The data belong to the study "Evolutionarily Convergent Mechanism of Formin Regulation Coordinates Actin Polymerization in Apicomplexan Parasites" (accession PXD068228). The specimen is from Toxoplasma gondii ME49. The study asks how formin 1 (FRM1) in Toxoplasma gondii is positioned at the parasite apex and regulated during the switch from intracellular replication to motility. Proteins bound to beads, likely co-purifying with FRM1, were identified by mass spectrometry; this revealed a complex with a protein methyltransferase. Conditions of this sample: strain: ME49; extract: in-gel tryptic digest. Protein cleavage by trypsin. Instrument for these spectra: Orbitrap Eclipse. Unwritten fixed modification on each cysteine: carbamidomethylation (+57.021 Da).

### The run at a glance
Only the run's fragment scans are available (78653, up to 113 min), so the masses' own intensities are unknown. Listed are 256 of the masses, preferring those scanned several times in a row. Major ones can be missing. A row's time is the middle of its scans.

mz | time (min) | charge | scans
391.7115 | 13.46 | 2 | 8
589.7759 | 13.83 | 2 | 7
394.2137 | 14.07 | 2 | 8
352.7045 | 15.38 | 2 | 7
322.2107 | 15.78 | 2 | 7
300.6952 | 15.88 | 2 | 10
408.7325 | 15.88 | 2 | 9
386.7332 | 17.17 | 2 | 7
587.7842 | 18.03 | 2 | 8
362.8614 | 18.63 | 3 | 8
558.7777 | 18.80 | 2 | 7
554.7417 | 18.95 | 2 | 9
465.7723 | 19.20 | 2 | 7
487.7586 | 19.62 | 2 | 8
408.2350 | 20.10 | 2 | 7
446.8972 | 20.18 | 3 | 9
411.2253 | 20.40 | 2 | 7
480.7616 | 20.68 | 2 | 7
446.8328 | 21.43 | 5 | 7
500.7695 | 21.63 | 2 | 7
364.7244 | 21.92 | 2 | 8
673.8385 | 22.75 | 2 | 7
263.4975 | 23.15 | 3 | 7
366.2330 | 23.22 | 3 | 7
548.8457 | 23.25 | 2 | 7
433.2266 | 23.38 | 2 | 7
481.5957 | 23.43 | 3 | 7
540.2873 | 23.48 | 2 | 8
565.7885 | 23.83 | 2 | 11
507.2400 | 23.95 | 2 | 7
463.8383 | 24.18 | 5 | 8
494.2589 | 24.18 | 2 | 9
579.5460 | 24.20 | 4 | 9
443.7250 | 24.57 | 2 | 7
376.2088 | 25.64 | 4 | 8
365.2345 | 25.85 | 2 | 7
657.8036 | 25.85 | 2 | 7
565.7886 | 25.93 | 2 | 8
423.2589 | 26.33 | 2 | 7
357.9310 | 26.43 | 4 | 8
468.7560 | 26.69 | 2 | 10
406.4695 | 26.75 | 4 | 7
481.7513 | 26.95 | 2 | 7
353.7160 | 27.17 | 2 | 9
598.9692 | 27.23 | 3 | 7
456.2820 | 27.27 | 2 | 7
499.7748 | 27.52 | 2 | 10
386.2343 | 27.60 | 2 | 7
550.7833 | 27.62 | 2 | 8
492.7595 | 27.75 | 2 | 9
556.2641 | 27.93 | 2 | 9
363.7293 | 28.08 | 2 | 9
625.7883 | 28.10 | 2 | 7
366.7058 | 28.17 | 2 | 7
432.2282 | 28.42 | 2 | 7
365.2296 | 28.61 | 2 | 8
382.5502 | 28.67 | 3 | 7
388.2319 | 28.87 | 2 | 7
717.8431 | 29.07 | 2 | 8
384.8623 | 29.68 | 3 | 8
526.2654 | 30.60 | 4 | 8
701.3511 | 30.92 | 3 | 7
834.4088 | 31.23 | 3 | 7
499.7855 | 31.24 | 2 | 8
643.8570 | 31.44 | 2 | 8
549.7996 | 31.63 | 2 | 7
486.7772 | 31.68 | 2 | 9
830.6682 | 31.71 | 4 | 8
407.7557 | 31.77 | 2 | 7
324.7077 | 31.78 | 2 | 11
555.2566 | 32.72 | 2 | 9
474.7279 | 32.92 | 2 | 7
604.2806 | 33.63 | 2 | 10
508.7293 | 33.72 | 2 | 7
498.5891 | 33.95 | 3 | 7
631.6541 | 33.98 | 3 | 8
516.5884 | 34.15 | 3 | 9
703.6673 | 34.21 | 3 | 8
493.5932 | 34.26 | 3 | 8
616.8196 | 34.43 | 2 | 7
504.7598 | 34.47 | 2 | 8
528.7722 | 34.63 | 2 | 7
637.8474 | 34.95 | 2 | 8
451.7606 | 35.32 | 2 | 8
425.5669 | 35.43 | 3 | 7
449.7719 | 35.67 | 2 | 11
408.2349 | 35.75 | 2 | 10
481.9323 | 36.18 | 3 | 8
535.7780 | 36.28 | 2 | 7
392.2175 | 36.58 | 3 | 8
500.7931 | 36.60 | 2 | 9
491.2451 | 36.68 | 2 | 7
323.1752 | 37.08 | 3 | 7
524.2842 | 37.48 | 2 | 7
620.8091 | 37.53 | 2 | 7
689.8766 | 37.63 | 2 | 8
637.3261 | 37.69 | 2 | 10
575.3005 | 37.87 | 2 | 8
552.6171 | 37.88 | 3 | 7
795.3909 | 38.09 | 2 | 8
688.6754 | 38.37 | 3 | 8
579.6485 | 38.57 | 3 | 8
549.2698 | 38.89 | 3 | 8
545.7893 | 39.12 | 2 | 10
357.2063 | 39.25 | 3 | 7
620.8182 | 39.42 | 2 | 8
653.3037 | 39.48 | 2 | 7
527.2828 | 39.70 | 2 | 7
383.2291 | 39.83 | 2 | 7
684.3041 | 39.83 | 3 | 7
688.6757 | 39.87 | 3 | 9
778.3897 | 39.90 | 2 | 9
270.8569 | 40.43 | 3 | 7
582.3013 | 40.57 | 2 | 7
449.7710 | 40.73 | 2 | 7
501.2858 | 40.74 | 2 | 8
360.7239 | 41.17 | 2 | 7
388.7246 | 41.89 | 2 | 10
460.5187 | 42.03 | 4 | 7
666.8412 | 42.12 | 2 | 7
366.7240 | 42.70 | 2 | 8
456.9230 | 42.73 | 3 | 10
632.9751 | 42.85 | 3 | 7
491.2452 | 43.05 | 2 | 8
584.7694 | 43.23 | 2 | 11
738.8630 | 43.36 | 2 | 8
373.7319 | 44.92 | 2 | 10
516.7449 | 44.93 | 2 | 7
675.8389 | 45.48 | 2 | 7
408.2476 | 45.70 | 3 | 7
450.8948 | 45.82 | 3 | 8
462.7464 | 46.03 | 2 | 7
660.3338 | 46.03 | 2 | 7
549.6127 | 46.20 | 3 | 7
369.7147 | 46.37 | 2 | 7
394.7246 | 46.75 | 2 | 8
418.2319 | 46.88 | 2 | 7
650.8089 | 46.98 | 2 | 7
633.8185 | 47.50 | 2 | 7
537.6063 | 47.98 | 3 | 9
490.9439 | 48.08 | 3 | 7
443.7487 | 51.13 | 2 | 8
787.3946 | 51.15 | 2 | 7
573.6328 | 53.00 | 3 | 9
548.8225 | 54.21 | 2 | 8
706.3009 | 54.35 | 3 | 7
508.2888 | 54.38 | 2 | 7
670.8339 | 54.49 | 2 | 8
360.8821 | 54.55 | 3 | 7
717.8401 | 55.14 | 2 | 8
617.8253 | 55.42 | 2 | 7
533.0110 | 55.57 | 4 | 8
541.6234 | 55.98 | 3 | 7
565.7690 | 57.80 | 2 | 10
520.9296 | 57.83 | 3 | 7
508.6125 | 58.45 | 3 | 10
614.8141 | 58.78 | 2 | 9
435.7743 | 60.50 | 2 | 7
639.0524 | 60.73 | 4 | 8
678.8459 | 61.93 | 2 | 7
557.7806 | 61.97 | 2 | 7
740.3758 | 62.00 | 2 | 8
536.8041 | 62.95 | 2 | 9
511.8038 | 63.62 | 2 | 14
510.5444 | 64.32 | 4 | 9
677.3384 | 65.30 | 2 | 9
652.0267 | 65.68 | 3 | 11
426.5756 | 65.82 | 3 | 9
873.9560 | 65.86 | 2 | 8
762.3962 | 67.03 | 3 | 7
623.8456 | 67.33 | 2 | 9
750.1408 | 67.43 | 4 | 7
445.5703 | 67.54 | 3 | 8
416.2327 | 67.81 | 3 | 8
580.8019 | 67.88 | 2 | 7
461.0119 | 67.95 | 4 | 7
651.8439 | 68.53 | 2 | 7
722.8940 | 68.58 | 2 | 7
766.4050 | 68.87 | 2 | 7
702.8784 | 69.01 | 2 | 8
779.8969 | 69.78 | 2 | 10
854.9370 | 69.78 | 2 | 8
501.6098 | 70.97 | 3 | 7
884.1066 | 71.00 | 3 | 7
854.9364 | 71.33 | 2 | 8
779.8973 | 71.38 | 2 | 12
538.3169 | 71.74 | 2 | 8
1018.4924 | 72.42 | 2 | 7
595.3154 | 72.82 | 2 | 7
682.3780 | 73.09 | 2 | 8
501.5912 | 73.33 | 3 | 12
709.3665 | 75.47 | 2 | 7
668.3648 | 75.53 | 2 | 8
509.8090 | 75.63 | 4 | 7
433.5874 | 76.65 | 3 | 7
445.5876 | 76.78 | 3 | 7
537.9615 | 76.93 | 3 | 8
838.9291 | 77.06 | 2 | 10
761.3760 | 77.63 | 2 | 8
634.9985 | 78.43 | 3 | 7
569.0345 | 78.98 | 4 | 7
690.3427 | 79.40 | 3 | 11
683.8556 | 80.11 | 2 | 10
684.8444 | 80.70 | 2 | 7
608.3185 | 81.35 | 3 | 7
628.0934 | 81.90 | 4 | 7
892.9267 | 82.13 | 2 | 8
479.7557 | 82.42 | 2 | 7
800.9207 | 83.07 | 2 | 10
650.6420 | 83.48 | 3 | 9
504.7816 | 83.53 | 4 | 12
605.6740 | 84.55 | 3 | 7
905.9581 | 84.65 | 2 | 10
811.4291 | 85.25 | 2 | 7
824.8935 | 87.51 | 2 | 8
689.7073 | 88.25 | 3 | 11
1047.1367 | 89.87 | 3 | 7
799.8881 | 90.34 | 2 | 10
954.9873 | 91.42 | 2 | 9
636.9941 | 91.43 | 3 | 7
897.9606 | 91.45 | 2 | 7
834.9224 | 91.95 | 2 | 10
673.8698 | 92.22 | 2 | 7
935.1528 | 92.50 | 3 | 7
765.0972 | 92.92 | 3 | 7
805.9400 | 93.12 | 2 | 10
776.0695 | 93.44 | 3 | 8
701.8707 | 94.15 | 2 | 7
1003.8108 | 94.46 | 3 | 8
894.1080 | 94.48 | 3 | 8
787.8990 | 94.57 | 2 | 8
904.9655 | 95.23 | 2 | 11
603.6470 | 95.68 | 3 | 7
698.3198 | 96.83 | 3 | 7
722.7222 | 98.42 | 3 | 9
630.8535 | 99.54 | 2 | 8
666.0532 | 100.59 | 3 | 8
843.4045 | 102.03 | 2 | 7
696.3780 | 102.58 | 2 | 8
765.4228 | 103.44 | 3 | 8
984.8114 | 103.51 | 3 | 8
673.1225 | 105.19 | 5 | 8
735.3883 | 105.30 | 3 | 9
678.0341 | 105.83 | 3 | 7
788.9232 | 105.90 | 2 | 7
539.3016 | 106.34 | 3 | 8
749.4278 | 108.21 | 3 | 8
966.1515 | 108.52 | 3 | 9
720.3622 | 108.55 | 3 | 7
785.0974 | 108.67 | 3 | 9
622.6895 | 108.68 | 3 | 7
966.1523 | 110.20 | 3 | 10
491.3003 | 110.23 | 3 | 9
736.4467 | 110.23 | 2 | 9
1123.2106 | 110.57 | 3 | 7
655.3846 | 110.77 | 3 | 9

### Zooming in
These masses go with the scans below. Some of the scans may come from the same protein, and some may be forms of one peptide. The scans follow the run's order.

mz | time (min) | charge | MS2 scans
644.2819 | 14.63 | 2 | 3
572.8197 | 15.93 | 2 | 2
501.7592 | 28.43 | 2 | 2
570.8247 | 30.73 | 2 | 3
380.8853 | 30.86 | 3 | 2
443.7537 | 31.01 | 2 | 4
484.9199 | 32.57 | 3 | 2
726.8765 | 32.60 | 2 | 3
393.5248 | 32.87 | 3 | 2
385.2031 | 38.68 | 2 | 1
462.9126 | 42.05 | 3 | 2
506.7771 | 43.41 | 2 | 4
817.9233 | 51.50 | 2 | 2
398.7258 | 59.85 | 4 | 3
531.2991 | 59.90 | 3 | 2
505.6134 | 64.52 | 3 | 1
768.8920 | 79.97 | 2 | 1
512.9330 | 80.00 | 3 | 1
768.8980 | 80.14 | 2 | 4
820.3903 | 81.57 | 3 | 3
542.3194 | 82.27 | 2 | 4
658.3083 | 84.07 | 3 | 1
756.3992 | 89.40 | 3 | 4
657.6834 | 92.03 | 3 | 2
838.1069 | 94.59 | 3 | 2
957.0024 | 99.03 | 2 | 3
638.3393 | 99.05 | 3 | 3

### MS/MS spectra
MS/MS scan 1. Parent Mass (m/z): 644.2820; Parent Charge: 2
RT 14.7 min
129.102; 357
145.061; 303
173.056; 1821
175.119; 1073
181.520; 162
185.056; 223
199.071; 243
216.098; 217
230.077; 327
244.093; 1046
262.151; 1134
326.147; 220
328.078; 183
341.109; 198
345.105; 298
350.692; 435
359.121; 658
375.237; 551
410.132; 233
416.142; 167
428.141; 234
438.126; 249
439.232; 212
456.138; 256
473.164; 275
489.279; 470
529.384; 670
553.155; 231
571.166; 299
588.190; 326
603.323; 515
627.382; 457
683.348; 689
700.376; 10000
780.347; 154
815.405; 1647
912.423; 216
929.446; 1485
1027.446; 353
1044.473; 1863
Labelled peaks: y1 +R at 175.119; y2 +S at 262.151; y3 +L at 375.237; y4 +N at 489.279; y5 +N at 603.323; y6 +P at 700.376; y6^2+ at 350.692; y7 +D at 815.405; y8 +N at 929.446; y9 +D at 1044.473; b2 +DG at 173.056; b3 +A at 244.093; b4 +D at 359.121; b5 +N at 473.164; b6 +D at 588.190; y6-NH3 at 683.348; y8-NH3 at 912.423; y9-NH3 at 1027.446; b4-H2O at 341.109; b5-NH3 at 456.138; b6-NH3 at 571.166; a2 at 145.061; a3 at 216.098; internal DN at 230.077; internal PNN at 326.147; internal DND at 345.105; internal ADND at 416.142; internal PNNL at 439.232
Peptide: DGADNDPNNLSR
Probability correct: 0.99

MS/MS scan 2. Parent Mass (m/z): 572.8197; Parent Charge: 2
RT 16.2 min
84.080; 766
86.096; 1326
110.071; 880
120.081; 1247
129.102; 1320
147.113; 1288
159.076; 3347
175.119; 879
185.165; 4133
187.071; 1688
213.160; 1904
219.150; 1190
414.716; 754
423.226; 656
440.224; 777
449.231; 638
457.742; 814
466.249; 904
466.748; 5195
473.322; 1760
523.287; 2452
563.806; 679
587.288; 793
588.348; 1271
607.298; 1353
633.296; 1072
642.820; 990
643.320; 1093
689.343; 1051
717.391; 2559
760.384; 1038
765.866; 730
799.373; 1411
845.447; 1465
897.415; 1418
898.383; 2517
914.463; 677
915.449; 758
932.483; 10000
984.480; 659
Labelled peaks: y1 +R at 175.119; y4 +GKL at 473.322; y5 +D at 588.348; y6 +E at 717.391; y7 +Q at 845.447; y7^2+ at 423.226; y8 +S at 932.483; y8^2+ at 466.748; y9^2+ +L at 523.287; b2 +VL at 213.160; y7-NH3^2+ at 414.716; y8-H2O at 914.463; y8-NH3 at 915.449; y8-H2O^2+ at 457.742; a2 at 185.165; immonium K-NH3 at 84.080; immonium L/I at 86.096
Peptide: VLSQEDGKLR
Probability correct: 0.99

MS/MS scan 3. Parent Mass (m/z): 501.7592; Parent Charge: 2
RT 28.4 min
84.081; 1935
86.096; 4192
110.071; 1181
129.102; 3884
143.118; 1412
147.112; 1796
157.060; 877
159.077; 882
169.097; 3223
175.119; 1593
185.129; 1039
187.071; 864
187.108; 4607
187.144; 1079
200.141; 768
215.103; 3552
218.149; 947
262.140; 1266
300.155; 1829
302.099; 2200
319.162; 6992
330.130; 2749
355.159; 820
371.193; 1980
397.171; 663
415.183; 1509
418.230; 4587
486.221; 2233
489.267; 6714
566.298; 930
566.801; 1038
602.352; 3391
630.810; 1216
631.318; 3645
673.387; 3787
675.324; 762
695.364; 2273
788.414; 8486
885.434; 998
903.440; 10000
Labelled peaks: y1 +K at 147.112; y2 +D at 262.140; y3 +G at 319.162; y4 +V at 418.230; y5 +A at 489.267; y6 +L at 602.352; y7 +A at 673.387; y8 +D at 788.414; y9 +D at 903.440; b2 +VD at 215.103; b3 +D at 330.130; y1-H2O at 129.102; y9-H2O at 885.434; a2 at 187.108; internal DA-CO at 159.077; internal AL at 185.129; internal DA at 187.071; internal DAL at 300.155; internal DDA at 302.099; internal DALA at 371.193; internal DDAL at 415.183; immonium K-NH3 at 84.081; immonium L/I at 86.096
Peptide: VDDALAVGDK
Probability correct: 0.99

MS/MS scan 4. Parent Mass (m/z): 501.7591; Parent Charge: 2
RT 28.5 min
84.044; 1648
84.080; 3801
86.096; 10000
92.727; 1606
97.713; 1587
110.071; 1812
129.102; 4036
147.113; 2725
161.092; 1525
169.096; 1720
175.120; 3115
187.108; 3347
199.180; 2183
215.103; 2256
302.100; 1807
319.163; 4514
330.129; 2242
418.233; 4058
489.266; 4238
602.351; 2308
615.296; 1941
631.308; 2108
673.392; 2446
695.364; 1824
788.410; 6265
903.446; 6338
Same precursor as scan 3 and at about the same time. Shared peaks include that scan's y1, y3, y4, y5, y6, y7, y8 and y9.
Labelled peaks: y1 +K at 147.113; y3 +GD at 319.163; y4 +V at 418.233; y5 +A at 489.266; y6 +L at 602.351; y7 +A at 673.392; y8 +D at 788.410; y9 +D at 903.446; b2 +VD at 215.103; b3 +D at 330.129; y1-H2O at 129.102; a2 at 187.108; internal DDA at 302.100; immonium K-NH3 at 84.080; immonium L/I at 86.096
Peptide: VDDALAVGDK
Probability correct: 0.99

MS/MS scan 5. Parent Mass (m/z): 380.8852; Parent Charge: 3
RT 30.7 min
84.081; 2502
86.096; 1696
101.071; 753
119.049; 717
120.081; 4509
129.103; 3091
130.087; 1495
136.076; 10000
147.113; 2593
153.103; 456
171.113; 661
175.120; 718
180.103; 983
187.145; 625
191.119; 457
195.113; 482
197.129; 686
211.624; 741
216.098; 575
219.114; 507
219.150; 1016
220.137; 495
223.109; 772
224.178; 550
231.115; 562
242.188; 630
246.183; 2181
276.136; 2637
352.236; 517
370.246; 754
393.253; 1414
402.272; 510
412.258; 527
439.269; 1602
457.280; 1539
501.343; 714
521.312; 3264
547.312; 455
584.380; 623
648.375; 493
Labelled peaks: y1 +K at 147.113; y2 +V at 246.183; y3 +F at 393.253; y3^2+ at 197.129; y5 +GA at 521.312; b2 +KL at 242.188; b3 +Q at 370.246; b4 +S at 457.280; y1-H2O at 129.103; y1-NH3 at 130.087; b2-H2O at 224.178; b3-H2O at 352.236; b4-H2O at 439.269; b4-H2O^2+ at 220.137; internal AF-CO at 191.119; internal QS at 216.098; internal AF at 219.114; internal GAF at 276.136; immonium K-NH3 at 84.081; immonium L/I at 86.096; immonium Q at 101.071; immonium F at 120.081; immonium Y at 136.076
Peptide: KLQSYGAFVK
Probability correct: 0.99

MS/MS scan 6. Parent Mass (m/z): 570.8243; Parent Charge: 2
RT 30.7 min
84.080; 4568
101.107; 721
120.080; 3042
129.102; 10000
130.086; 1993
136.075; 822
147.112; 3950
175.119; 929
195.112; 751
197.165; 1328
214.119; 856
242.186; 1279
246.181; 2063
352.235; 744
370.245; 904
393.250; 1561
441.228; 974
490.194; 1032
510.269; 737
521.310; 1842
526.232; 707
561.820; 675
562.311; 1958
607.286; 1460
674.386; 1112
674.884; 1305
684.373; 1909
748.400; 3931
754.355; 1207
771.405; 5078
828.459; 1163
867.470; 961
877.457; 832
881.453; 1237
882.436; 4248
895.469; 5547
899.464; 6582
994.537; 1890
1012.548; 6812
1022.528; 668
The same neutral mass as scan 5, in a different charge state and at about the same time. Shared peaks include scan 5's b2, b3, y1, y2, y3 and y5.
Labelled peaks: y1 +K at 147.112; y2 +V at 246.181; y3 +F at 393.250; y5 +GA at 521.310; y6 +Y at 684.373; y7 +S at 771.405; y8 +Q at 899.464; y9 +L at 1012.548; b2 +KL at 242.186; b3 +Q at 370.245; b7 at 748.400; b8 +F at 895.469; b9 +V at 994.537; y1-H2O at 129.102; y1-NH3 at 130.086; y8-H2O at 881.453; y8-NH3 at 882.436; y8-H2O^2+ at 441.228; b3-H2O at 352.235; b8-H2O at 877.457; a1 at 101.107; a8 at 867.470; prec-H2O^2+ at 561.820; prec-NH3^2+ at 562.311; immonium K-NH3 at 84.080; immonium F at 120.080; immonium Y at 136.075
Peptide: KLQSYGAFVK
Probability correct: 0.99

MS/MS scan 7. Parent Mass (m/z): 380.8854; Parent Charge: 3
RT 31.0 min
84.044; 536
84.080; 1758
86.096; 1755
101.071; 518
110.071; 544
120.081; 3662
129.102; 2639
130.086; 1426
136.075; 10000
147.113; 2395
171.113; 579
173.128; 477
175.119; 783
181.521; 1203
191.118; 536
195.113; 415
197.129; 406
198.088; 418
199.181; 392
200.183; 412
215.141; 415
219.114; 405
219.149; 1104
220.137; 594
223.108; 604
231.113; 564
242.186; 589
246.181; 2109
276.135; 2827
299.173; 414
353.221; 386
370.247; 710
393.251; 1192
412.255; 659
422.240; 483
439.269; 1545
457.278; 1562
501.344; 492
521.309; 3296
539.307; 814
Same neutral mass as scan 6, in a different charge state and at about the same time. Shared peaks include that scan's b2, b3, y1, y2, y3 and y5.
Labelled peaks: y1 +K at 147.113; y2 +V at 246.181; y3 +F at 393.251; y3^2+ at 197.129; y5 +GA at 521.309; b2 +KL at 242.186; b3 +Q at 370.247; b4 +S at 457.278; y1-H2O at 129.102; y1-NH3 at 130.086; b3-NH3 at 353.221; b4-H2O at 439.269; b4-H2O^2+ at 220.137; internal AF-CO at 191.118; internal AF at 219.114; internal GAF at 276.135; immonium Q-NH3 at 84.044; immonium K-NH3 at 84.080; immonium L/I at 86.096; immonium Q at 101.071; immonium F at 120.081; immonium Y at 136.075
Peptide: KLQSYGAFVK
Probability correct: 0.99

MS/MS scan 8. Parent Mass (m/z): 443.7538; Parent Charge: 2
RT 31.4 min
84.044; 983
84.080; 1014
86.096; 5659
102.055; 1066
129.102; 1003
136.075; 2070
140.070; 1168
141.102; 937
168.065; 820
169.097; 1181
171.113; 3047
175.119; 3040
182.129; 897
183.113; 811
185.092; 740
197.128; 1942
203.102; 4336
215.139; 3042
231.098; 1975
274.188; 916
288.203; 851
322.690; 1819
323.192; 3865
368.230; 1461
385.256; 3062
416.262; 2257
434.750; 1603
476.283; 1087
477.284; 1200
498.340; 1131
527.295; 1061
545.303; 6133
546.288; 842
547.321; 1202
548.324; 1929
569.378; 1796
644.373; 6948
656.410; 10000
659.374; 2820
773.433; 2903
Labelled peaks: y1 +R at 175.119; y2 +L at 288.203; y3 +P at 385.256; y4 +L at 498.340; y5 +A at 569.378; y6 +S at 656.410; b2 +TE at 231.098; y3-NH3 at 368.230; a2 at 203.102; prec-H2O^2+ at 434.750; immonium E-H2O at 84.044; immonium L/I at 86.096; immonium E at 102.055
Peptide: TESALPLR
Probability correct: 0.99

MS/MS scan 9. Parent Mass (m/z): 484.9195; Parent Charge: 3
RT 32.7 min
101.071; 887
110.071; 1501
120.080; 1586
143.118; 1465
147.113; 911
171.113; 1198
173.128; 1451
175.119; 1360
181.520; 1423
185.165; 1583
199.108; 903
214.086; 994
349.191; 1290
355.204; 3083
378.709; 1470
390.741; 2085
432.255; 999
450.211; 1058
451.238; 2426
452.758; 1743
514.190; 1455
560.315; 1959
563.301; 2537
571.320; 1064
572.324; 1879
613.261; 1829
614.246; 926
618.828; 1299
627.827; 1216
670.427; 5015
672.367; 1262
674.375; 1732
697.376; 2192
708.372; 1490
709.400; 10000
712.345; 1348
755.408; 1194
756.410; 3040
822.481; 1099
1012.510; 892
Labelled peaks: y1 +R at 175.119; y4 +GTV at 432.255; y5 +Q at 560.315; y6 +H at 697.376; y6^2+ at 349.191; y9 +DSI at 1012.510; y10^2+ +L at 563.301; y11^2+ +E at 627.827; y12^3+ +P at 451.238; b2 +TP at 199.108; y11-H2O^2+ at 618.828; a2 at 171.113; immonium Q at 101.071; immonium H at 110.071
Peptide: TPELDSIHQGTVR
Probability correct: 0.99

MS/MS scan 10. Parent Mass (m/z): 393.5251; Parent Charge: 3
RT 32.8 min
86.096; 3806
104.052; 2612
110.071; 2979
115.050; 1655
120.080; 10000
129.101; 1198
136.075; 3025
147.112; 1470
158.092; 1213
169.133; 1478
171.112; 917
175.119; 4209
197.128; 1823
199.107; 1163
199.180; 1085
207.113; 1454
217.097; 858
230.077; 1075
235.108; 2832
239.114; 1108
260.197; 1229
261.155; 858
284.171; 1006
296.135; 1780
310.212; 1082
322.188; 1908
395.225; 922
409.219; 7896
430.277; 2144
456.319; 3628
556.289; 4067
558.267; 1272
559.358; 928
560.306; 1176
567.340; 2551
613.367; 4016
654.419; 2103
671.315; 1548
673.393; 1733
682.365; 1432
Labelled peaks: y1 +R at 175.119; y4 +AAL at 430.277; y5 +H at 567.340; y5^2+ at 284.171; y6 +D at 682.365; y1-NH3 at 158.092; a2 at 235.108; immonium L/I at 86.096; immonium H at 110.071; immonium F at 120.080; immonium Y at 136.075
Peptide: FDAYDHAALR
Probability correct: 0.90
Probably mixed in: GGDFSFR [z=2] - b2 at 115.050; b3 at 230.077; y2 at 322.188; y3 at 409.219; y4 at 556.289; y5 at 671.315

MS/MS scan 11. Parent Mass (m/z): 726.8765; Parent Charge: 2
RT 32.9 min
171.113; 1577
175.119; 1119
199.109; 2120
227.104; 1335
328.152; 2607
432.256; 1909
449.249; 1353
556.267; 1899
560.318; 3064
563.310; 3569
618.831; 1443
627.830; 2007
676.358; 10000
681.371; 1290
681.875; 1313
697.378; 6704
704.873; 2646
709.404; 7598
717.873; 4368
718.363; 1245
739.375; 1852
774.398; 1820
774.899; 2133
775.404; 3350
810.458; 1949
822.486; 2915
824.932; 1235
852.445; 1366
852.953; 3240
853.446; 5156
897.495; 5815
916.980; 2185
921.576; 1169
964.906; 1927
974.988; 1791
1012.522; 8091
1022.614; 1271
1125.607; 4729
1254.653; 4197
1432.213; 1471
The same neutral mass as scan 9, in a different charge state and at about the same time. Recurring here: scan 9's b2, y1, y4, y5, y6, y9, y10^2+ and y11^2+.
Labelled peaks: y1 +R at 175.119; y4 +GTV at 432.256; y5 +Q at 560.318; y6 +H at 697.378; y7 +I at 810.458; y8 +S at 897.495; y8^2+ at 449.249; y9 +D at 1012.522; y10 +L at 1125.607; y10^2+ at 563.310; y11 +E at 1254.653; y11^2+ at 627.830; y12^2+ +P at 676.358; b2 +TP at 199.109; b3 +E at 328.152; b5 +LD at 556.267; y11-H2O^2+ at 618.831; a2 at 171.113; prec-H2O^2+ at 717.873; prec-NH3^2+ at 718.363; internal PE at 227.104
Peptide: TPELDSIHQGTVR
Probability correct: 0.99

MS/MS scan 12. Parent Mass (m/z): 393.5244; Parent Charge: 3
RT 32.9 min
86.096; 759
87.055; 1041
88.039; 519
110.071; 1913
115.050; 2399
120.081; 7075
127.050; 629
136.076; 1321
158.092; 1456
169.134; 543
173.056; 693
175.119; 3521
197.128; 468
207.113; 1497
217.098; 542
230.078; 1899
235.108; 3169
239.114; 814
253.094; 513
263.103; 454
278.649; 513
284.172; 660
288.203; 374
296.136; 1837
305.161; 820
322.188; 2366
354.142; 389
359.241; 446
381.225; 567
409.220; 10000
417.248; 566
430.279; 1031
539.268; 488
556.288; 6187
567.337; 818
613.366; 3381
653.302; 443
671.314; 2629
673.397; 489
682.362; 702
Same precursor as scan 10 and at about the same time. Recurring here: scan 10's y1, y4, y5, y5^2+ and y6.
Labelled peaks: y1 +R at 175.119; y2 +L at 288.203; y3 +A at 359.241; y4 +A at 430.279; y5 +H at 567.337; y5^2+ at 284.172; y6 +D at 682.362; b2 +FD at 263.103; y1-NH3 at 158.092; a2 at 235.108; immonium L/I at 86.096; immonium D at 88.039; immonium H at 110.071; immonium F at 120.081; immonium Y at 136.076
Peptide: FDAYDHAALR
Probability correct: 0.99
Probably mixed in: GGDFSFR [z=2] - b2 at 115.050; b3 at 230.078; y2 at 322.188; y3 at 409.220; y4 at 556.288; y5 at 671.314

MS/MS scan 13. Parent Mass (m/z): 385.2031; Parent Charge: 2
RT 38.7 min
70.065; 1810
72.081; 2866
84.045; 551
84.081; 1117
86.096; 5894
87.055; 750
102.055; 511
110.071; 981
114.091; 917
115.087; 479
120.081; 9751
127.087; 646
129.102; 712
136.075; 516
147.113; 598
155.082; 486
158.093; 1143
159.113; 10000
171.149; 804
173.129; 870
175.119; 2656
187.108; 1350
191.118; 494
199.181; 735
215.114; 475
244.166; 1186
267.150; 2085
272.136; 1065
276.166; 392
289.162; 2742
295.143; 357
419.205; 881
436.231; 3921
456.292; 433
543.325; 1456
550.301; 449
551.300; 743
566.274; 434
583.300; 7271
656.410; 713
Labelled peaks: y1 +R at 175.119; y3 +GG at 289.162; y4 +F at 436.231; y5 +F at 583.300; b2 +SV at 187.108; y1-NH3 at 158.093; y2-NH3 at 215.114; y3-NH3 at 272.136; y4-NH3 at 419.205; y5-NH3 at 566.274; a2 at 159.113; internal FF-CO at 267.150; internal FF at 295.143; immonium V at 72.081; immonium F at 120.081
Peptide: SVFFGGR
Probability correct: 0.98

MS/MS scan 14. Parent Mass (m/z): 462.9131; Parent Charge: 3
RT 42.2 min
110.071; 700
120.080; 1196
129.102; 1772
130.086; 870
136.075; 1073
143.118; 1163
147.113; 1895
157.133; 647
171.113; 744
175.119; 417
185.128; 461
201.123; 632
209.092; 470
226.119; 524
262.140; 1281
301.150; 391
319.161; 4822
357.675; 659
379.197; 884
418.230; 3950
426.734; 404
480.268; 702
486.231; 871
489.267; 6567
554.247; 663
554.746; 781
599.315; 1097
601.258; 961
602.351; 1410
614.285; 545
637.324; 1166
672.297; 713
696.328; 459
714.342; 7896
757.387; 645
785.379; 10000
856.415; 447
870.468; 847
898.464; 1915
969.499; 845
Against scan 3, this peptide measures about 384.21 Da heavier. Recurring here: scan 3's y1, y2, y3, y4, y5 and y6. Moved by the same mass: scan 3's b2 to 599.315 (b5 here), b3 to 714.342 (b6 here).
Labelled peaks: y1 +K at 147.113; y2 +D at 262.140; y3 +G at 319.161; y4 +V at 418.230; y5 +A at 489.267; y6 +L at 602.351; y12^2+ at 637.324; b5 at 599.315; b6 +D at 714.342; b6^2+ at 357.675; b7 +A at 785.379; b8 +L at 898.464; b9 +A at 969.499; y1-H2O at 129.102; y1-NH3 at 130.086; y3-H2O at 301.150; b6-H2O at 696.328; a2 at 201.123; a7 at 757.387; a8 at 870.468; internal AV-CO at 143.118; internal AL-CO at 157.133; internal AV at 171.113; internal AL at 185.128; internal DRVD at 486.231
Peptide: LDRVDDALAVGDK
Probability correct: 0.99

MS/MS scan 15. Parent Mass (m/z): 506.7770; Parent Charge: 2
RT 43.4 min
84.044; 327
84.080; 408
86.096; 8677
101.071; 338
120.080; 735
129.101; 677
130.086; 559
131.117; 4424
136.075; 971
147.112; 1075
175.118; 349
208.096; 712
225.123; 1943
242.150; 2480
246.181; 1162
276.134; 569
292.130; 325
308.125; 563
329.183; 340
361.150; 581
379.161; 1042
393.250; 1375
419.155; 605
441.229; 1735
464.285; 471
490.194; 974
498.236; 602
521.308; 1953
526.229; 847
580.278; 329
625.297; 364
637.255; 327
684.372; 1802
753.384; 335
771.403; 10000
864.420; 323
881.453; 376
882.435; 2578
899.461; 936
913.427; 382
Relative to scan 5, the neutral mass is about 128.09 Da lighter. The peaks in common include that scan's y1, y2, y3 and y5. Shifted by that mass: that scan's b3 to 242.150 (b2 here), b4 to 329.183 (b3 here).
Labelled peaks: y1 +K at 147.112; y2 +V at 246.181; y3 +F at 393.250; y4 +A at 464.285; y5 +G at 521.308; y6 +Y at 684.372; y7 +S at 771.403; y8 +Q at 899.461; b2 +LQ at 242.150; b3 +S at 329.183; y1-H2O at 129.101; y1-NH3 at 130.086; y8-H2O at 881.453; y8-NH3 at 882.435; y8-H2O^2+ at 441.229; b2-NH3 at 225.123; internal GAF at 276.134; internal YGA at 292.130; internal SYG at 308.125; internal QSY-H2O at 361.150; internal QSY at 379.161; immonium Q-NH3 at 84.044; immonium K-NH3 at 84.080; immonium L/I at 86.096; immonium Q at 101.071; immonium F at 120.080; immonium Y at 136.075
Peptide: LQSYGAFVK
Probability correct: 0.99

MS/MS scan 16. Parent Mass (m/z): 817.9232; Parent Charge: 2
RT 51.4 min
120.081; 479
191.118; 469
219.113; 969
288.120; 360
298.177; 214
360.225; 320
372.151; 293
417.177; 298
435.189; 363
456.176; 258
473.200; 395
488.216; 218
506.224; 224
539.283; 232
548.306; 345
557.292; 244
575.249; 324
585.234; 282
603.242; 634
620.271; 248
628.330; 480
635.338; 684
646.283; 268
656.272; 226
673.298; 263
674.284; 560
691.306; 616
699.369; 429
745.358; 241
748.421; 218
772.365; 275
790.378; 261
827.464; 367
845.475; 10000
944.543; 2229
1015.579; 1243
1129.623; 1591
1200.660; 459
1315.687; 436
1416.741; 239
Labelled peaks: y4 at 360.225; y6 +ST at 548.306; y7 +S at 635.338; y8 +I at 748.421; y9 +P at 845.475; y10 +V at 944.543; y11 +A at 1015.579; y12 +N at 1129.623; y13 +A at 1200.660; y14 +D at 1315.687; y15 +T at 1416.741; b2 +FA at 219.113; b4 +TD at 435.189; b5 +A at 506.224; b6 +N at 620.271; b7 +A at 691.306; b8 +V at 790.378; y9-H2O at 827.464; b4-H2O at 417.177; b5-H2O at 488.216; b6-NH3 at 603.242; b7-H2O at 673.298; b7-NH3 at 674.284; b8-H2O at 772.365; a2 at 191.118; internal ATD at 288.120; internal PIS at 298.177; internal DANA at 372.151; internal PISSTA at 557.292; immonium F at 120.081
Peptide: FATDANAVPISSTAAAK
Probability correct: 0.99

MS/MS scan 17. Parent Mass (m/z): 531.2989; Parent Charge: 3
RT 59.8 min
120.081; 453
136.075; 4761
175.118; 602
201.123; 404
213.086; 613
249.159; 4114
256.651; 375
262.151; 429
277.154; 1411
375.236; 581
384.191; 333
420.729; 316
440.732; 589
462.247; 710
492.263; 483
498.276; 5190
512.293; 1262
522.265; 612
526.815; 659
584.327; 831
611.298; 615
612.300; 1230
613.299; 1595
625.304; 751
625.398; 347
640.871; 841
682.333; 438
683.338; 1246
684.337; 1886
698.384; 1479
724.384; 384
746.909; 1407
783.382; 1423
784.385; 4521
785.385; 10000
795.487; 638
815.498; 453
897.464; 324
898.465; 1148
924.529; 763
Labelled peaks: y1 +R at 175.118; y2 +S at 262.151; y3 +I at 375.236; y4 +H at 512.293; y4^2+ at 256.651; y7 +GLL at 795.487; y8 +E at 924.529; y9^2+ +K at 526.815; y10^2+ +D at 584.327; y11^2+ +L at 640.871; y12^2+ +D at 698.384; y13^2+ +P at 746.909; y13^3+ at 498.276
Peptide: VPDLDKEGLLHISR
Probability correct: 0.99

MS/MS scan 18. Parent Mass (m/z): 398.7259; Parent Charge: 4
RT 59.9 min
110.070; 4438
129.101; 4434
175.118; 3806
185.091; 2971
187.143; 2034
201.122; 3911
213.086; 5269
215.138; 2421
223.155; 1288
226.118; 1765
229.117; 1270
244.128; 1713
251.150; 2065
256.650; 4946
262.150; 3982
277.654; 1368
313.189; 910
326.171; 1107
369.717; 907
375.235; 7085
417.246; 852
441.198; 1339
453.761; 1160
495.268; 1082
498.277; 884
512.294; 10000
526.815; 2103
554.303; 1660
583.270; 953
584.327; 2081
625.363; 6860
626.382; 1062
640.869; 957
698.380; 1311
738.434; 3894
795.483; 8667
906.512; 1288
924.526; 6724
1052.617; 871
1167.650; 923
The same neutral mass as scan 17, in a different charge state and at about the same time. The peaks in common include scan 17's y4^2+, y7, y8, y9^2+, y10^2+, y11^2+, y12^2+ and y13^3+.
Labelled peaks: y1 +R at 175.118; y2 +S at 262.150; y3 +I at 375.235; y4 +H at 512.294; y4^2+ at 256.650; y5^2+ +L at 313.189; y7 +GL at 795.483; y8 +E at 924.526; y9 +K at 1052.617; y9^2+ at 526.815; y10 +D at 1167.650; y10^2+ at 584.327; y11^2+ +L at 640.869; y12^2+ +D at 698.380; y13^3+ +P at 498.277; y4-NH3 at 495.268; y8-H2O at 906.512; y8-H2O^2+ at 453.761; b6-NH3^2+ at 326.171; internal PD-CO at 185.091; internal IS at 201.122; internal PD at 213.086; internal LH-CO at 223.155; internal DL at 229.117; internal DK at 244.128; internal LH at 251.150; internal PDLD at 441.198; immonium H at 110.070
Peptide: VPDLDKEGLLHISR
Probability correct: 0.99

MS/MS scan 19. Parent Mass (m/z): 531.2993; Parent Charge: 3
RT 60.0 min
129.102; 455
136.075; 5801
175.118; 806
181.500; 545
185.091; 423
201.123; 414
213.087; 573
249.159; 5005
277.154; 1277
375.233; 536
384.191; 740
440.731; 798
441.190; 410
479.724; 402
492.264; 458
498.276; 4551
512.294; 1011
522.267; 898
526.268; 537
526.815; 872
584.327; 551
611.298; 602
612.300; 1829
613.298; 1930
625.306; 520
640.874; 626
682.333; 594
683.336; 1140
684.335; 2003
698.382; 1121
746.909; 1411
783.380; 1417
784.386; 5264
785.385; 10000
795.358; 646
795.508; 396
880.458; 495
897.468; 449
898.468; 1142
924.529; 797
The same precursor as scan 17 and at about the same time. The peaks in common include that scan's y4, y8, y9^2+, y10^2+, y11^2+, y12^2+, y13^2+ and y13^3+.
Labelled peaks: y1 +R at 175.118; y3 +IS at 375.233; y4 +H at 512.294; y8 at 924.529; y9^2+ +K at 526.815; y10^2+ +D at 584.327; y11^2+ +L at 640.874; y12^2+ +D at 698.382; y13^2+ +P at 746.909; y13^3+ at 498.276
Peptide: VPDLDKEGLLHISR
Probability correct: 0.90

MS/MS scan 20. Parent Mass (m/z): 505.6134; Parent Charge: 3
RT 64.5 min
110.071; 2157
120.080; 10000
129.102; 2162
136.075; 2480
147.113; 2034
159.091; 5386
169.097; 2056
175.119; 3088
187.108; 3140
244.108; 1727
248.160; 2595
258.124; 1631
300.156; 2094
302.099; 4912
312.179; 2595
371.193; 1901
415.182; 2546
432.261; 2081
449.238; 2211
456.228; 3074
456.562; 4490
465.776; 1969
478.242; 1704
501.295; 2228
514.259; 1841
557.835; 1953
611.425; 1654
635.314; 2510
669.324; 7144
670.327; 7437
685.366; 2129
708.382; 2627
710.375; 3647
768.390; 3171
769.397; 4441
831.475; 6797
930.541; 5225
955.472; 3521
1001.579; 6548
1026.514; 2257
Relative to scan 3, the neutral mass is about 512.31 Da heavier. Recurring here: that scan's y1. Shifted by that mass: scan 3's y3 to 831.475 (y7 here), y4 to 930.541 (y8 here), y5 to 1001.579 (y9 here).
Labelled peaks: y1 +K at 147.113; y3 +WV at 432.261; y7 at 831.475; y8 +V at 930.541; y8^2+ at 465.776; y9 +A at 1001.579; y9^2+ at 501.295; y10^2+ +L at 557.835; y13^2+ +DDA at 708.382; y1-H2O at 129.102; a2 at 187.108; internal DAL at 300.156; internal DDA at 302.099; internal DALA at 371.193; internal DDAL at 415.182; immonium W at 159.091
Peptide: VDDALAVGDKVWVK
Probability correct: 0.99

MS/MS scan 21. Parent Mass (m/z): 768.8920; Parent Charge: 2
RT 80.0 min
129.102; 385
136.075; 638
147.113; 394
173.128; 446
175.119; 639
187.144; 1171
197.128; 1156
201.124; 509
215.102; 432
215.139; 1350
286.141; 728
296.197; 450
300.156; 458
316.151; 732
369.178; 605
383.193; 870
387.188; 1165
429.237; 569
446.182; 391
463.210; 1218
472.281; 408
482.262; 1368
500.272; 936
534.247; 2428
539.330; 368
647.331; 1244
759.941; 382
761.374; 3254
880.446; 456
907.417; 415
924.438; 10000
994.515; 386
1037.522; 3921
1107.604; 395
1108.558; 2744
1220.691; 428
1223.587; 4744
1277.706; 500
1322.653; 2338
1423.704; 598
Labelled peaks: y1 +R at 175.119; y3 +CQ at 463.210; y4 +A at 534.247; y5 +I at 647.331; y6 +N at 761.374; y7 +Y at 924.438; y8 +I at 1037.522; y9 +A at 1108.558; y10 +D at 1223.587; y11 +V at 1322.653; y12 +T at 1423.704; b2 +IT at 215.139; b4 +VD at 429.237; b5 +A at 500.272; y3-NH3 at 446.182; y7-NH3 at 907.417; b2-H2O at 197.128; b3-H2O at 296.197; b5-H2O at 482.262; a2 at 187.144; a5 at 472.281; internal TV-CO at 173.128; internal TV at 201.124; internal VD at 215.102; internal VDA at 286.141; internal DAI at 300.156; internal TVD at 316.151; internal TVDA at 387.188; immonium Y at 136.075
Peptide: ITVDAIYNIACQR
Probability correct: 0.90

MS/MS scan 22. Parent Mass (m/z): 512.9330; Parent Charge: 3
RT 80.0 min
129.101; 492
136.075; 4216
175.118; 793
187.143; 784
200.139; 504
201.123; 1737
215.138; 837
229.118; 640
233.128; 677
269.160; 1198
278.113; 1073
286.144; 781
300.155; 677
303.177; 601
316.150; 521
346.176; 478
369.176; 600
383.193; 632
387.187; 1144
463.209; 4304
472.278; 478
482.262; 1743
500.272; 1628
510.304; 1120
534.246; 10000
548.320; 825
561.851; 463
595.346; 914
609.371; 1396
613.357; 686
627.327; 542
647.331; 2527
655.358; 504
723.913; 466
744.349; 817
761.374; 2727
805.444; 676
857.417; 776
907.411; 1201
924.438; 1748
The same neutral mass as scan 21, at another charge and at about the same time. Recurring here: scan 21's b2, b5, y1, y3, y4, y5, y6 and y7.
Labelled peaks: y1 +R at 175.118; y2 +Q at 303.177; y3 +C at 463.209; y4 +A at 534.246; y5 +I at 647.331; y6 +N at 761.374; y7 +Y at 924.438; b2 +IT at 215.138; b5 +VDA at 500.272; b6 +I at 613.357; y6-NH3 at 744.349; y7-NH3 at 907.411; b5-H2O at 482.262; b6-H2O at 595.346; a2 at 187.143; a5 at 472.278; internal TV at 201.123; internal YN at 278.113; internal DAI at 300.155; internal TVD at 316.150; internal TVDA at 387.187; immonium Y at 136.075
Peptide: ITVDAIYNIACQR
Probability correct: 0.99

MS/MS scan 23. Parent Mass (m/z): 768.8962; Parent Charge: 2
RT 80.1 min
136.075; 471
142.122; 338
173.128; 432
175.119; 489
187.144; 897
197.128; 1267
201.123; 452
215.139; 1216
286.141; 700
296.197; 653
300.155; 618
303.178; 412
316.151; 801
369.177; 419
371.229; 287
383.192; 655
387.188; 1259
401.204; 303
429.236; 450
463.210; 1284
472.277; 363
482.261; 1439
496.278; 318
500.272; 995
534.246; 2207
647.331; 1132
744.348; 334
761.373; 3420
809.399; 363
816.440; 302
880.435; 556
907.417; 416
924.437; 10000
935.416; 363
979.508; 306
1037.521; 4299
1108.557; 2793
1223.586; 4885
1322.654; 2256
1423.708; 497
The same neutral mass as scan 22, at another charge and at about the same time. The peaks in common include scan 22's b5, y1, y2, y3, y4, y5, y6 and y7.
Labelled peaks: y1 +R at 175.119; y2 +Q at 303.178; y3 +C at 463.210; y4 +A at 534.246; y5 +I at 647.331; y6 +N at 761.373; y7 +Y at 924.437; y8 +I at 1037.521; y9 +A at 1108.557; y10 +D at 1223.586; y11 +V at 1322.654; y12 +T at 1423.708; b2 +IT at 215.139; b4 +VD at 429.236; b5 +A at 500.272; y6-NH3 at 744.348; y7-NH3 at 907.417; b2-H2O at 197.128; b3-H2O at 296.197; b5-H2O at 482.261; a2 at 187.144; a5 at 472.277; internal TV-CO at 173.128; internal TV at 201.123; internal VDA at 286.141; internal DAI at 300.155; internal TVD at 316.151; internal TVDA at 387.188; immonium Y at 136.075
Peptide: ITVDAIYNIACQR
Probability correct: 0.99

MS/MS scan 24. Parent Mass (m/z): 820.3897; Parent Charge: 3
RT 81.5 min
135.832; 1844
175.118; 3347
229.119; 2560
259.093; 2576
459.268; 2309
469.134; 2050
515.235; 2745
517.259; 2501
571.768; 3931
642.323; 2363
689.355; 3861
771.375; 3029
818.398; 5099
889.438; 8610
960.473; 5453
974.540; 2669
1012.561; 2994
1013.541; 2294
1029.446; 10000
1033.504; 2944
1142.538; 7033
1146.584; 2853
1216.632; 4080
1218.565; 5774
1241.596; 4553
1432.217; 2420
Labelled peaks: y1 +R at 175.118; y4 +VGQ at 459.268; y6 +TE at 689.355; y7 +E at 818.398; y8 +A at 889.438; y9 +A at 960.473; y11 +EE at 1218.565; b6 at 642.323; b7 +E at 771.375; b9 +EE at 1029.446; b9^2+ at 515.235; b10 +L at 1142.538; b10^2+ at 571.768; b11 +V at 1241.596; internal VE at 229.119; internal EE at 259.093
Peptide: RGEEAVEEELVEEAAETEVGQR
Probability correct: 0.99

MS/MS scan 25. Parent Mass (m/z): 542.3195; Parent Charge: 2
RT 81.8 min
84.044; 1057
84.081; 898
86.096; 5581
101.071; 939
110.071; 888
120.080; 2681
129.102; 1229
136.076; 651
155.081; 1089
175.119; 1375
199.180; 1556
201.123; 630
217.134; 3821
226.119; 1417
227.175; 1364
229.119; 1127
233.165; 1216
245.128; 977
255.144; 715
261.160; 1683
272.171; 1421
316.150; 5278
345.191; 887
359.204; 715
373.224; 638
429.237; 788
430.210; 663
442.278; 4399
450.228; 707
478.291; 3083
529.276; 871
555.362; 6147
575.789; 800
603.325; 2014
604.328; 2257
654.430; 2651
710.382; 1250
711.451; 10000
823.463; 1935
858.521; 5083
Labelled peaks: y1 +R at 175.119; y2 +P at 272.171; y4 +GL at 442.278; y5 +L at 555.362; y6 +V at 654.430; y7 +G at 711.451; y8 +F at 858.521; y9^2+ +P at 478.291; b3 +AGP at 226.119; b5 +FG at 430.210; b6 +V at 529.276; y2-NH3 at 255.144; a2 at 101.071; internal GP at 155.081; internal PF-CO at 217.134; internal PF at 245.128; immonium L/I at 86.096; immonium F at 120.080
Peptide: AGPFGVLGLPR
Probability correct: 0.99

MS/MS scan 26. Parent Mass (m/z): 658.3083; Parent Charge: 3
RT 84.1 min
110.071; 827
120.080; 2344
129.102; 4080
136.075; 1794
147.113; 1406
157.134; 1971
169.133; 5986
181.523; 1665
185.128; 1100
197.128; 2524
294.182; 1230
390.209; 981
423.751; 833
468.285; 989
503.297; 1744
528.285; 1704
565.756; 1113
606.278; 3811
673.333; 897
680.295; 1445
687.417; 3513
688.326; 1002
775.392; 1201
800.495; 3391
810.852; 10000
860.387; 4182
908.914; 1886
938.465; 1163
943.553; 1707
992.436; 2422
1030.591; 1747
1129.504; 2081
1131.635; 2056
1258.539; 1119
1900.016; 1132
Labelled peaks: y1 +K at 147.113; y2 +F at 294.182; y4 +FS at 528.285; y8 at 992.436; y9 +H at 1129.504; y10 +E at 1258.539; y11^2+ +T at 680.295; y14^2+ +GGF at 810.852; y15^2+ +V at 860.387; y16^2+ +P at 908.914; y16^3+ at 606.278; a2 at 129.102; internal VP-CO at 169.133; internal VP at 197.128; immonium H at 110.071; immonium F at 120.080
Peptide: GVPVGGFTEHSDFDFSFK
Probability correct: 0.99

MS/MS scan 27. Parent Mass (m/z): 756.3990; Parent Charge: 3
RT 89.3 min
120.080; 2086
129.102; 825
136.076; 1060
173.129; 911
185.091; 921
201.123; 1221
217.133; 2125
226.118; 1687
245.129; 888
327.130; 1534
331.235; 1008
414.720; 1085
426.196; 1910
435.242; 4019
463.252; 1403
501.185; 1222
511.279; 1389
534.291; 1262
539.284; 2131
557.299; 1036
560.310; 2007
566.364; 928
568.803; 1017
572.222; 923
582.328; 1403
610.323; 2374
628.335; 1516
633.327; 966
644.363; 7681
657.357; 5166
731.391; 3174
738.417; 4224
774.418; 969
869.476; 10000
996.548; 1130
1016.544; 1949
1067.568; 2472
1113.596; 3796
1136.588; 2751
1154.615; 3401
Labelled peaks: y8 at 869.476; y8^2+ at 435.242; y9 +F at 1016.544; y10 +P at 1113.596; y10^2+ at 557.299; b5 at 644.363; b6 +S at 731.391; b7^2+ +P at 414.720; b8^2+ +P at 463.252; b9 +A at 996.548; b10 +A at 1067.568; b10^2+ at 534.291; b11 +S at 1154.615; y1-H2O at 129.102; b11-H2O at 1136.588; b11-H2O^2+ at 568.803; internal SL-CO at 173.129; internal SP at 185.091; internal SL at 201.123; internal PF-CO at 217.133; internal PQ at 226.118; internal PF at 245.129; immonium F at 120.080
Peptide: FVLHFSPPAASPFPQPSLAEK
Probability correct: 0.90

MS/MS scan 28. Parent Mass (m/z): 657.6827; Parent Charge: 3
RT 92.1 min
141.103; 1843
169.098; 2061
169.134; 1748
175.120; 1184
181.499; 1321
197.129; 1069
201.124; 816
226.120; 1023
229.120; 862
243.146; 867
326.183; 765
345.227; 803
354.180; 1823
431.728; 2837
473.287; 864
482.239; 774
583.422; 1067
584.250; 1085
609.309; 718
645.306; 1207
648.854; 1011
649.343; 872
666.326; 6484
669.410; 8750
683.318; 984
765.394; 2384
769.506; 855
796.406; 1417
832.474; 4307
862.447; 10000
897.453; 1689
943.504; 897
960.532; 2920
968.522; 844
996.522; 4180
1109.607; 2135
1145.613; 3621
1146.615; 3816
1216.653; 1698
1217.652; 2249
Labelled peaks: y1 +R at 175.120; y5 at 609.309; y6 +G at 666.326; y7 +V at 765.394; y8 +P at 862.447; y8^2+ at 431.728; b2 +LS at 201.124; b8 at 897.453; b9 +V at 996.522; b10 +L at 1109.607; a9 at 968.522; internal PSHFD at 584.250; internal PSHFDV at 683.318
Peptide: LSLPSHFDVLPVGSEAFR
Probability correct: 0.90

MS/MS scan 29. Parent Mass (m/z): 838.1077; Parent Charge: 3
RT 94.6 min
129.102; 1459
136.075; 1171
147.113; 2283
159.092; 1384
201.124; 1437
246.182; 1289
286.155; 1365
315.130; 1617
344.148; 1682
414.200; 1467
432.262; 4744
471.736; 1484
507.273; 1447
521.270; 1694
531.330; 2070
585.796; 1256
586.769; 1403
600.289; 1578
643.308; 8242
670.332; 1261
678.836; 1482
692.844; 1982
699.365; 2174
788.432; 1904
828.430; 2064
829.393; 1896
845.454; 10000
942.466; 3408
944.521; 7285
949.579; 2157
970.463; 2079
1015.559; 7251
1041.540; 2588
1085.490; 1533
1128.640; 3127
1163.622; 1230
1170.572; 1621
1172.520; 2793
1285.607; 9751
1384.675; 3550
Labelled peaks: y1 +K at 147.113; y2 +V at 246.182; y3 +W at 432.262; y4 +V at 531.330; y6 +QE at 788.432; y7 +G at 845.454; y8 +V at 944.521; y9 +A at 1015.559; y10 +L at 1128.640; b2 +IS at 201.124; b7 at 828.430; b8 +N at 942.466; b8^2+ at 471.736; b9 +V at 1041.540; b9^2+ at 521.270; b10 +E at 1170.572; b10^2+ at 585.796; b11 +D at 1285.607; b11^2+ at 643.308; b12 +V at 1384.675; b12^2+ at 692.844; y1-H2O at 129.102; internal VW at 286.155; internal GQE at 315.130; internal VED at 344.148; internal VGQE at 414.200; immonium W at 159.092
Peptide: ISDQRVENVEDVLAVGQEVWVK
Probability correct: 0.99

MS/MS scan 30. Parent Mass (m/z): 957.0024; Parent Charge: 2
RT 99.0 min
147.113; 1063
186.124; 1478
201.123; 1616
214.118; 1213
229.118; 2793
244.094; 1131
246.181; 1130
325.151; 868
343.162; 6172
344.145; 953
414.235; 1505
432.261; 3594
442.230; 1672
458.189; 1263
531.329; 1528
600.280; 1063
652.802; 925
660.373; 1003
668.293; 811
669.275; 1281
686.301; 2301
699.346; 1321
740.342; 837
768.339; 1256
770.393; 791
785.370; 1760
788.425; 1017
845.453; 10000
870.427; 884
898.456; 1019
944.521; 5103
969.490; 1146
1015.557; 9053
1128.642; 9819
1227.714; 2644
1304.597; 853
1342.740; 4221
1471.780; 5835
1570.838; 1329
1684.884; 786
Compared with scan 29, this peptide measures about 599.31 Da lighter. Recurring here: that scan's y2, y3, y4, y6, y7, y8, y9 and y10. Moved by the same mass: scan 29's b7 to 229.118 (b2 here), b8 to 343.162 (b3 here), b9 to 442.230 (b4 here), b11 to 686.301 (b6 here), b12 to 785.370 (b7 here).
Labelled peaks: y1 +K at 147.113; y2 +V at 246.181; y3 +W at 432.261; y4 +V at 531.329; y5 +E at 660.373; y6 +Q at 788.425; y7 +G at 845.453; y8 +V at 944.521; y9 +A at 1015.557; y10 +L at 1128.642; y11 +V at 1227.714; y12 +D at 1342.740; y13 +E at 1471.780; y14 +V at 1570.838; y15 +N at 1684.884; b2 +VE at 229.118; b3 +N at 343.162; b4 +V at 442.230; b6 +ED at 686.301; b7 +V at 785.370; b8 +L at 898.456; b9 +A at 969.490; b3-H2O at 325.151; b6-H2O at 668.293; b6-NH3 at 669.275; b7-NH3 at 768.339; a2 at 201.123; a4 at 414.235; internal NV-CO at 186.124; internal NV at 214.118; internal EN at 244.094; internal VED at 344.145; internal NVED at 458.189
Peptide: VENVEDVLAVGQEVWVK
Probability correct: 0.99

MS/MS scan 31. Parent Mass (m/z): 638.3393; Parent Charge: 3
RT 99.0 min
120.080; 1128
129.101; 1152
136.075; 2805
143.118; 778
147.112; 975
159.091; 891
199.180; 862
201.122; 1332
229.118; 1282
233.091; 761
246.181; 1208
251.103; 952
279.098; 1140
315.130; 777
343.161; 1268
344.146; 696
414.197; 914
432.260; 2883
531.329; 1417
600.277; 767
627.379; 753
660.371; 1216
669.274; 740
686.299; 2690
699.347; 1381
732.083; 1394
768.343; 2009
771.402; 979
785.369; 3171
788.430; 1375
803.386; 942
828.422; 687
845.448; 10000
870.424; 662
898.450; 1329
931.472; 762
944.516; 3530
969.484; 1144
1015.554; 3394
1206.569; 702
Same neutral mass as scan 30, at another charge and at about the same time. Shared peaks include scan 30's y2, y3, y4, y5, y6, y7, y8 and y9.
Labelled peaks: y1 +K at 147.112; y2 +V at 246.181; y3 +W at 432.260; y4 +V at 531.329; y5 +E at 660.371; y6 +Q at 788.430; y7 +G at 845.448; y8 +V at 944.516; y9 +A at 1015.554; b2 +VE at 229.118; b3 +N at 343.161; b6 +VED at 686.299; b7 +V at 785.369; b8 +L at 898.450; b9 +A at 969.484; y1-H2O at 129.101; y6-NH3 at 771.402; y7-NH3 at 828.422; b6-NH3 at 669.274; b7-NH3 at 768.343; a2 at 201.122; internal GQE at 315.130; internal VED at 344.146; internal VGQE at 414.197; immonium W at 159.091
Peptide: VENVEDVLAVGQEVWVK
Probability correct: 0.99

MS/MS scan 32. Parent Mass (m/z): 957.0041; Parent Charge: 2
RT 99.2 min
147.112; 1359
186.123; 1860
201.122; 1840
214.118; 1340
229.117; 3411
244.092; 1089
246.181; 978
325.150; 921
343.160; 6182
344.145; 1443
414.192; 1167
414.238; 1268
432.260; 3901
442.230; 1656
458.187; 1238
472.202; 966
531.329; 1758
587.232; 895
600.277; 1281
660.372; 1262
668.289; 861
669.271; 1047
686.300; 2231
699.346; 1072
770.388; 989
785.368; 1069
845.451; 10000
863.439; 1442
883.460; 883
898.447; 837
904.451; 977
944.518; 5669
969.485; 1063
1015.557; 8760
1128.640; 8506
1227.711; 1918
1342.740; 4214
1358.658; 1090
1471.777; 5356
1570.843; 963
Same neutral mass as scan 31, at another charge and at about the same time. The peaks in common include scan 31's y1, y2, y3, y4, y5, y7, y8 and y9.
Labelled peaks: y1 +K at 147.112; y2 +V at 246.181; y3 +W at 432.260; y4 +V at 531.329; y5 +E at 660.372; y7 +GQ at 845.451; y8 +V at 944.518; y9 +A at 1015.557; y10 +L at 1128.640; y11 +V at 1227.711; y12 +D at 1342.740; y13 +E at 1471.777; y14 +V at 1570.843; b2 +VE at 229.117; b3 +N at 343.160; b4 +V at 442.230; b6 +ED at 686.300; b7 +V at 785.368; b8 +L at 898.447; b9 +A at 969.485; b3-H2O at 325.150; b6-H2O at 668.289; b6-NH3 at 669.271; a2 at 201.122; internal NV-CO at 186.123; internal NV at 214.118; internal EN at 244.092; internal VED at 344.145; internal NVED at 458.187; internal ENVE at 472.202
Peptide: VENVEDVLAVGQEVWVK
Probability correct: 0.99

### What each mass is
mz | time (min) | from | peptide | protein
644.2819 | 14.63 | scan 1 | DGADNDPNNLSR | S1 RNA binding domain-containing protein (A0A125YJ44)
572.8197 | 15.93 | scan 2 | VLSQEDGKLR | S1 RNA binding domain-containing protein (A0A125YJ44)
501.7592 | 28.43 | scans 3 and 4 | VDDALAVGDK | S1 RNA binding domain-containing protein (A0A125YJ44)
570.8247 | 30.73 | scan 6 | KLQSYGAFVK | S1 RNA binding domain-containing protein (A0A125YJ44)
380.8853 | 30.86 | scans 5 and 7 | KLQSYGAFVK | S1 RNA binding domain-containing protein (A0A125YJ44)
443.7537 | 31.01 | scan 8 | TESALPLR | Metallo-beta-lactamase domain-containing protein (A0A125YRU0)
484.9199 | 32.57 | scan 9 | TPELDSIHQGTVR | S1 RNA binding domain-containing protein (A0A125YJ44)
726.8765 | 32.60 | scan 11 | TPELDSIHQGTVR | S1 RNA binding domain-containing protein (A0A125YJ44)
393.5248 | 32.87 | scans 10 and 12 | FDAYDHAALR | Metallo-beta-lactamase domain-containing protein (A0A125YRU0)
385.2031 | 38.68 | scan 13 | SVFFGGR | Metallo-beta-lactamase domain-containing protein (A0A125YRU0)
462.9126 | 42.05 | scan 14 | LDRVDDALAVGDK | S1 RNA binding domain-containing protein (A0A125YJ44)
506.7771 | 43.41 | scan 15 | LQSYGAFVK | S1 RNA binding domain-containing protein (A0A125YJ44)
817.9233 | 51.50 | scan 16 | FATDANAVPISSTAAAK | S1 RNA binding domain-containing protein (A0A125YJ44)
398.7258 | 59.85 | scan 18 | VPDLDKEGLLHISR | S1 RNA binding domain-containing protein (A0A125YJ44)
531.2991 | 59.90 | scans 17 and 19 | VPDLDKEGLLHISR | S1 RNA binding domain-containing protein (A0A125YJ44)
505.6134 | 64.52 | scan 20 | VDDALAVGDKVWVK | S1 RNA binding domain-containing protein (A0A125YJ44)
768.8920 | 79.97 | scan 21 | ITVDAIYNIACQR | S1 RNA binding domain-containing protein (A0A125YJ44)
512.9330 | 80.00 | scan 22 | ITVDAIYNIACQR | S1 RNA binding domain-containing protein (A0A125YJ44)
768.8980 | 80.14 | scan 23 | ITVDAIYNIACQR | S1 RNA binding domain-containing protein (A0A125YJ44)
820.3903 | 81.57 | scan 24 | RGEEAVEEELVEEAAETEVGQR | Metallo-beta-lactamase domain-containing protein (A0A125YRU0)
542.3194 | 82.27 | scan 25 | AGPFGVLGLPR | Metallo-beta-lactamase domain-containing protein (A0A125YRU0)
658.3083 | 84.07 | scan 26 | GVPVGGFTEHSDFDFSFK | Metallo-beta-lactamase domain-containing protein (A0A125YRU0)
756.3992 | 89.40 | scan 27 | FVLHFSPPAASPFPQPSLAEK | Metallo-beta-lactamase domain-containing protein (A0A125YRU0)
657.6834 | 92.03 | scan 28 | LSLPSHFDVLPVGSEAFR | Metallo-beta-lactamase domain-containing protein (A0A125YRU0)
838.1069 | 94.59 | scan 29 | ISDQRVENVEDVLAVGQEVWVK | S1 RNA binding domain-containing protein (A0A125YJ44)
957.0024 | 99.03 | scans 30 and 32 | VENVEDVLAVGQEVWVK | S1 RNA binding domain-containing protein (A0A125YJ44)
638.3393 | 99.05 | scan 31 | VENVEDVLAVGQEVWVK | S1 RNA binding domain-containing protein (A0A125YJ44)

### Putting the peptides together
- Scans 1, 2, 3, 4, 5, 6, 7, 9, 11, 14, 15, 16, 17, 18, 19, 20, 21, 22, 23, 29, 30, 31 and 32: 13 peptides of S1 RNA binding domain-containing protein (TGME49_211670, A0A125YJ44). These scans cover residues 41-96, 128-140, 170-186, 207-218, 232-244 and 284-300 of its 378 residues.
- Scans 8, 10, 12, 13, 24, 25, 26, 27 and 28: 8 peptides of Metallo-beta-lactamase domain-containing protein (TGME49_231150, A0A125YRU0). These scans cover residues 90-110, 280-287, 315-325, 349-358, 449-455, 499-520, 571-588 and 602-619 of its 662 residues.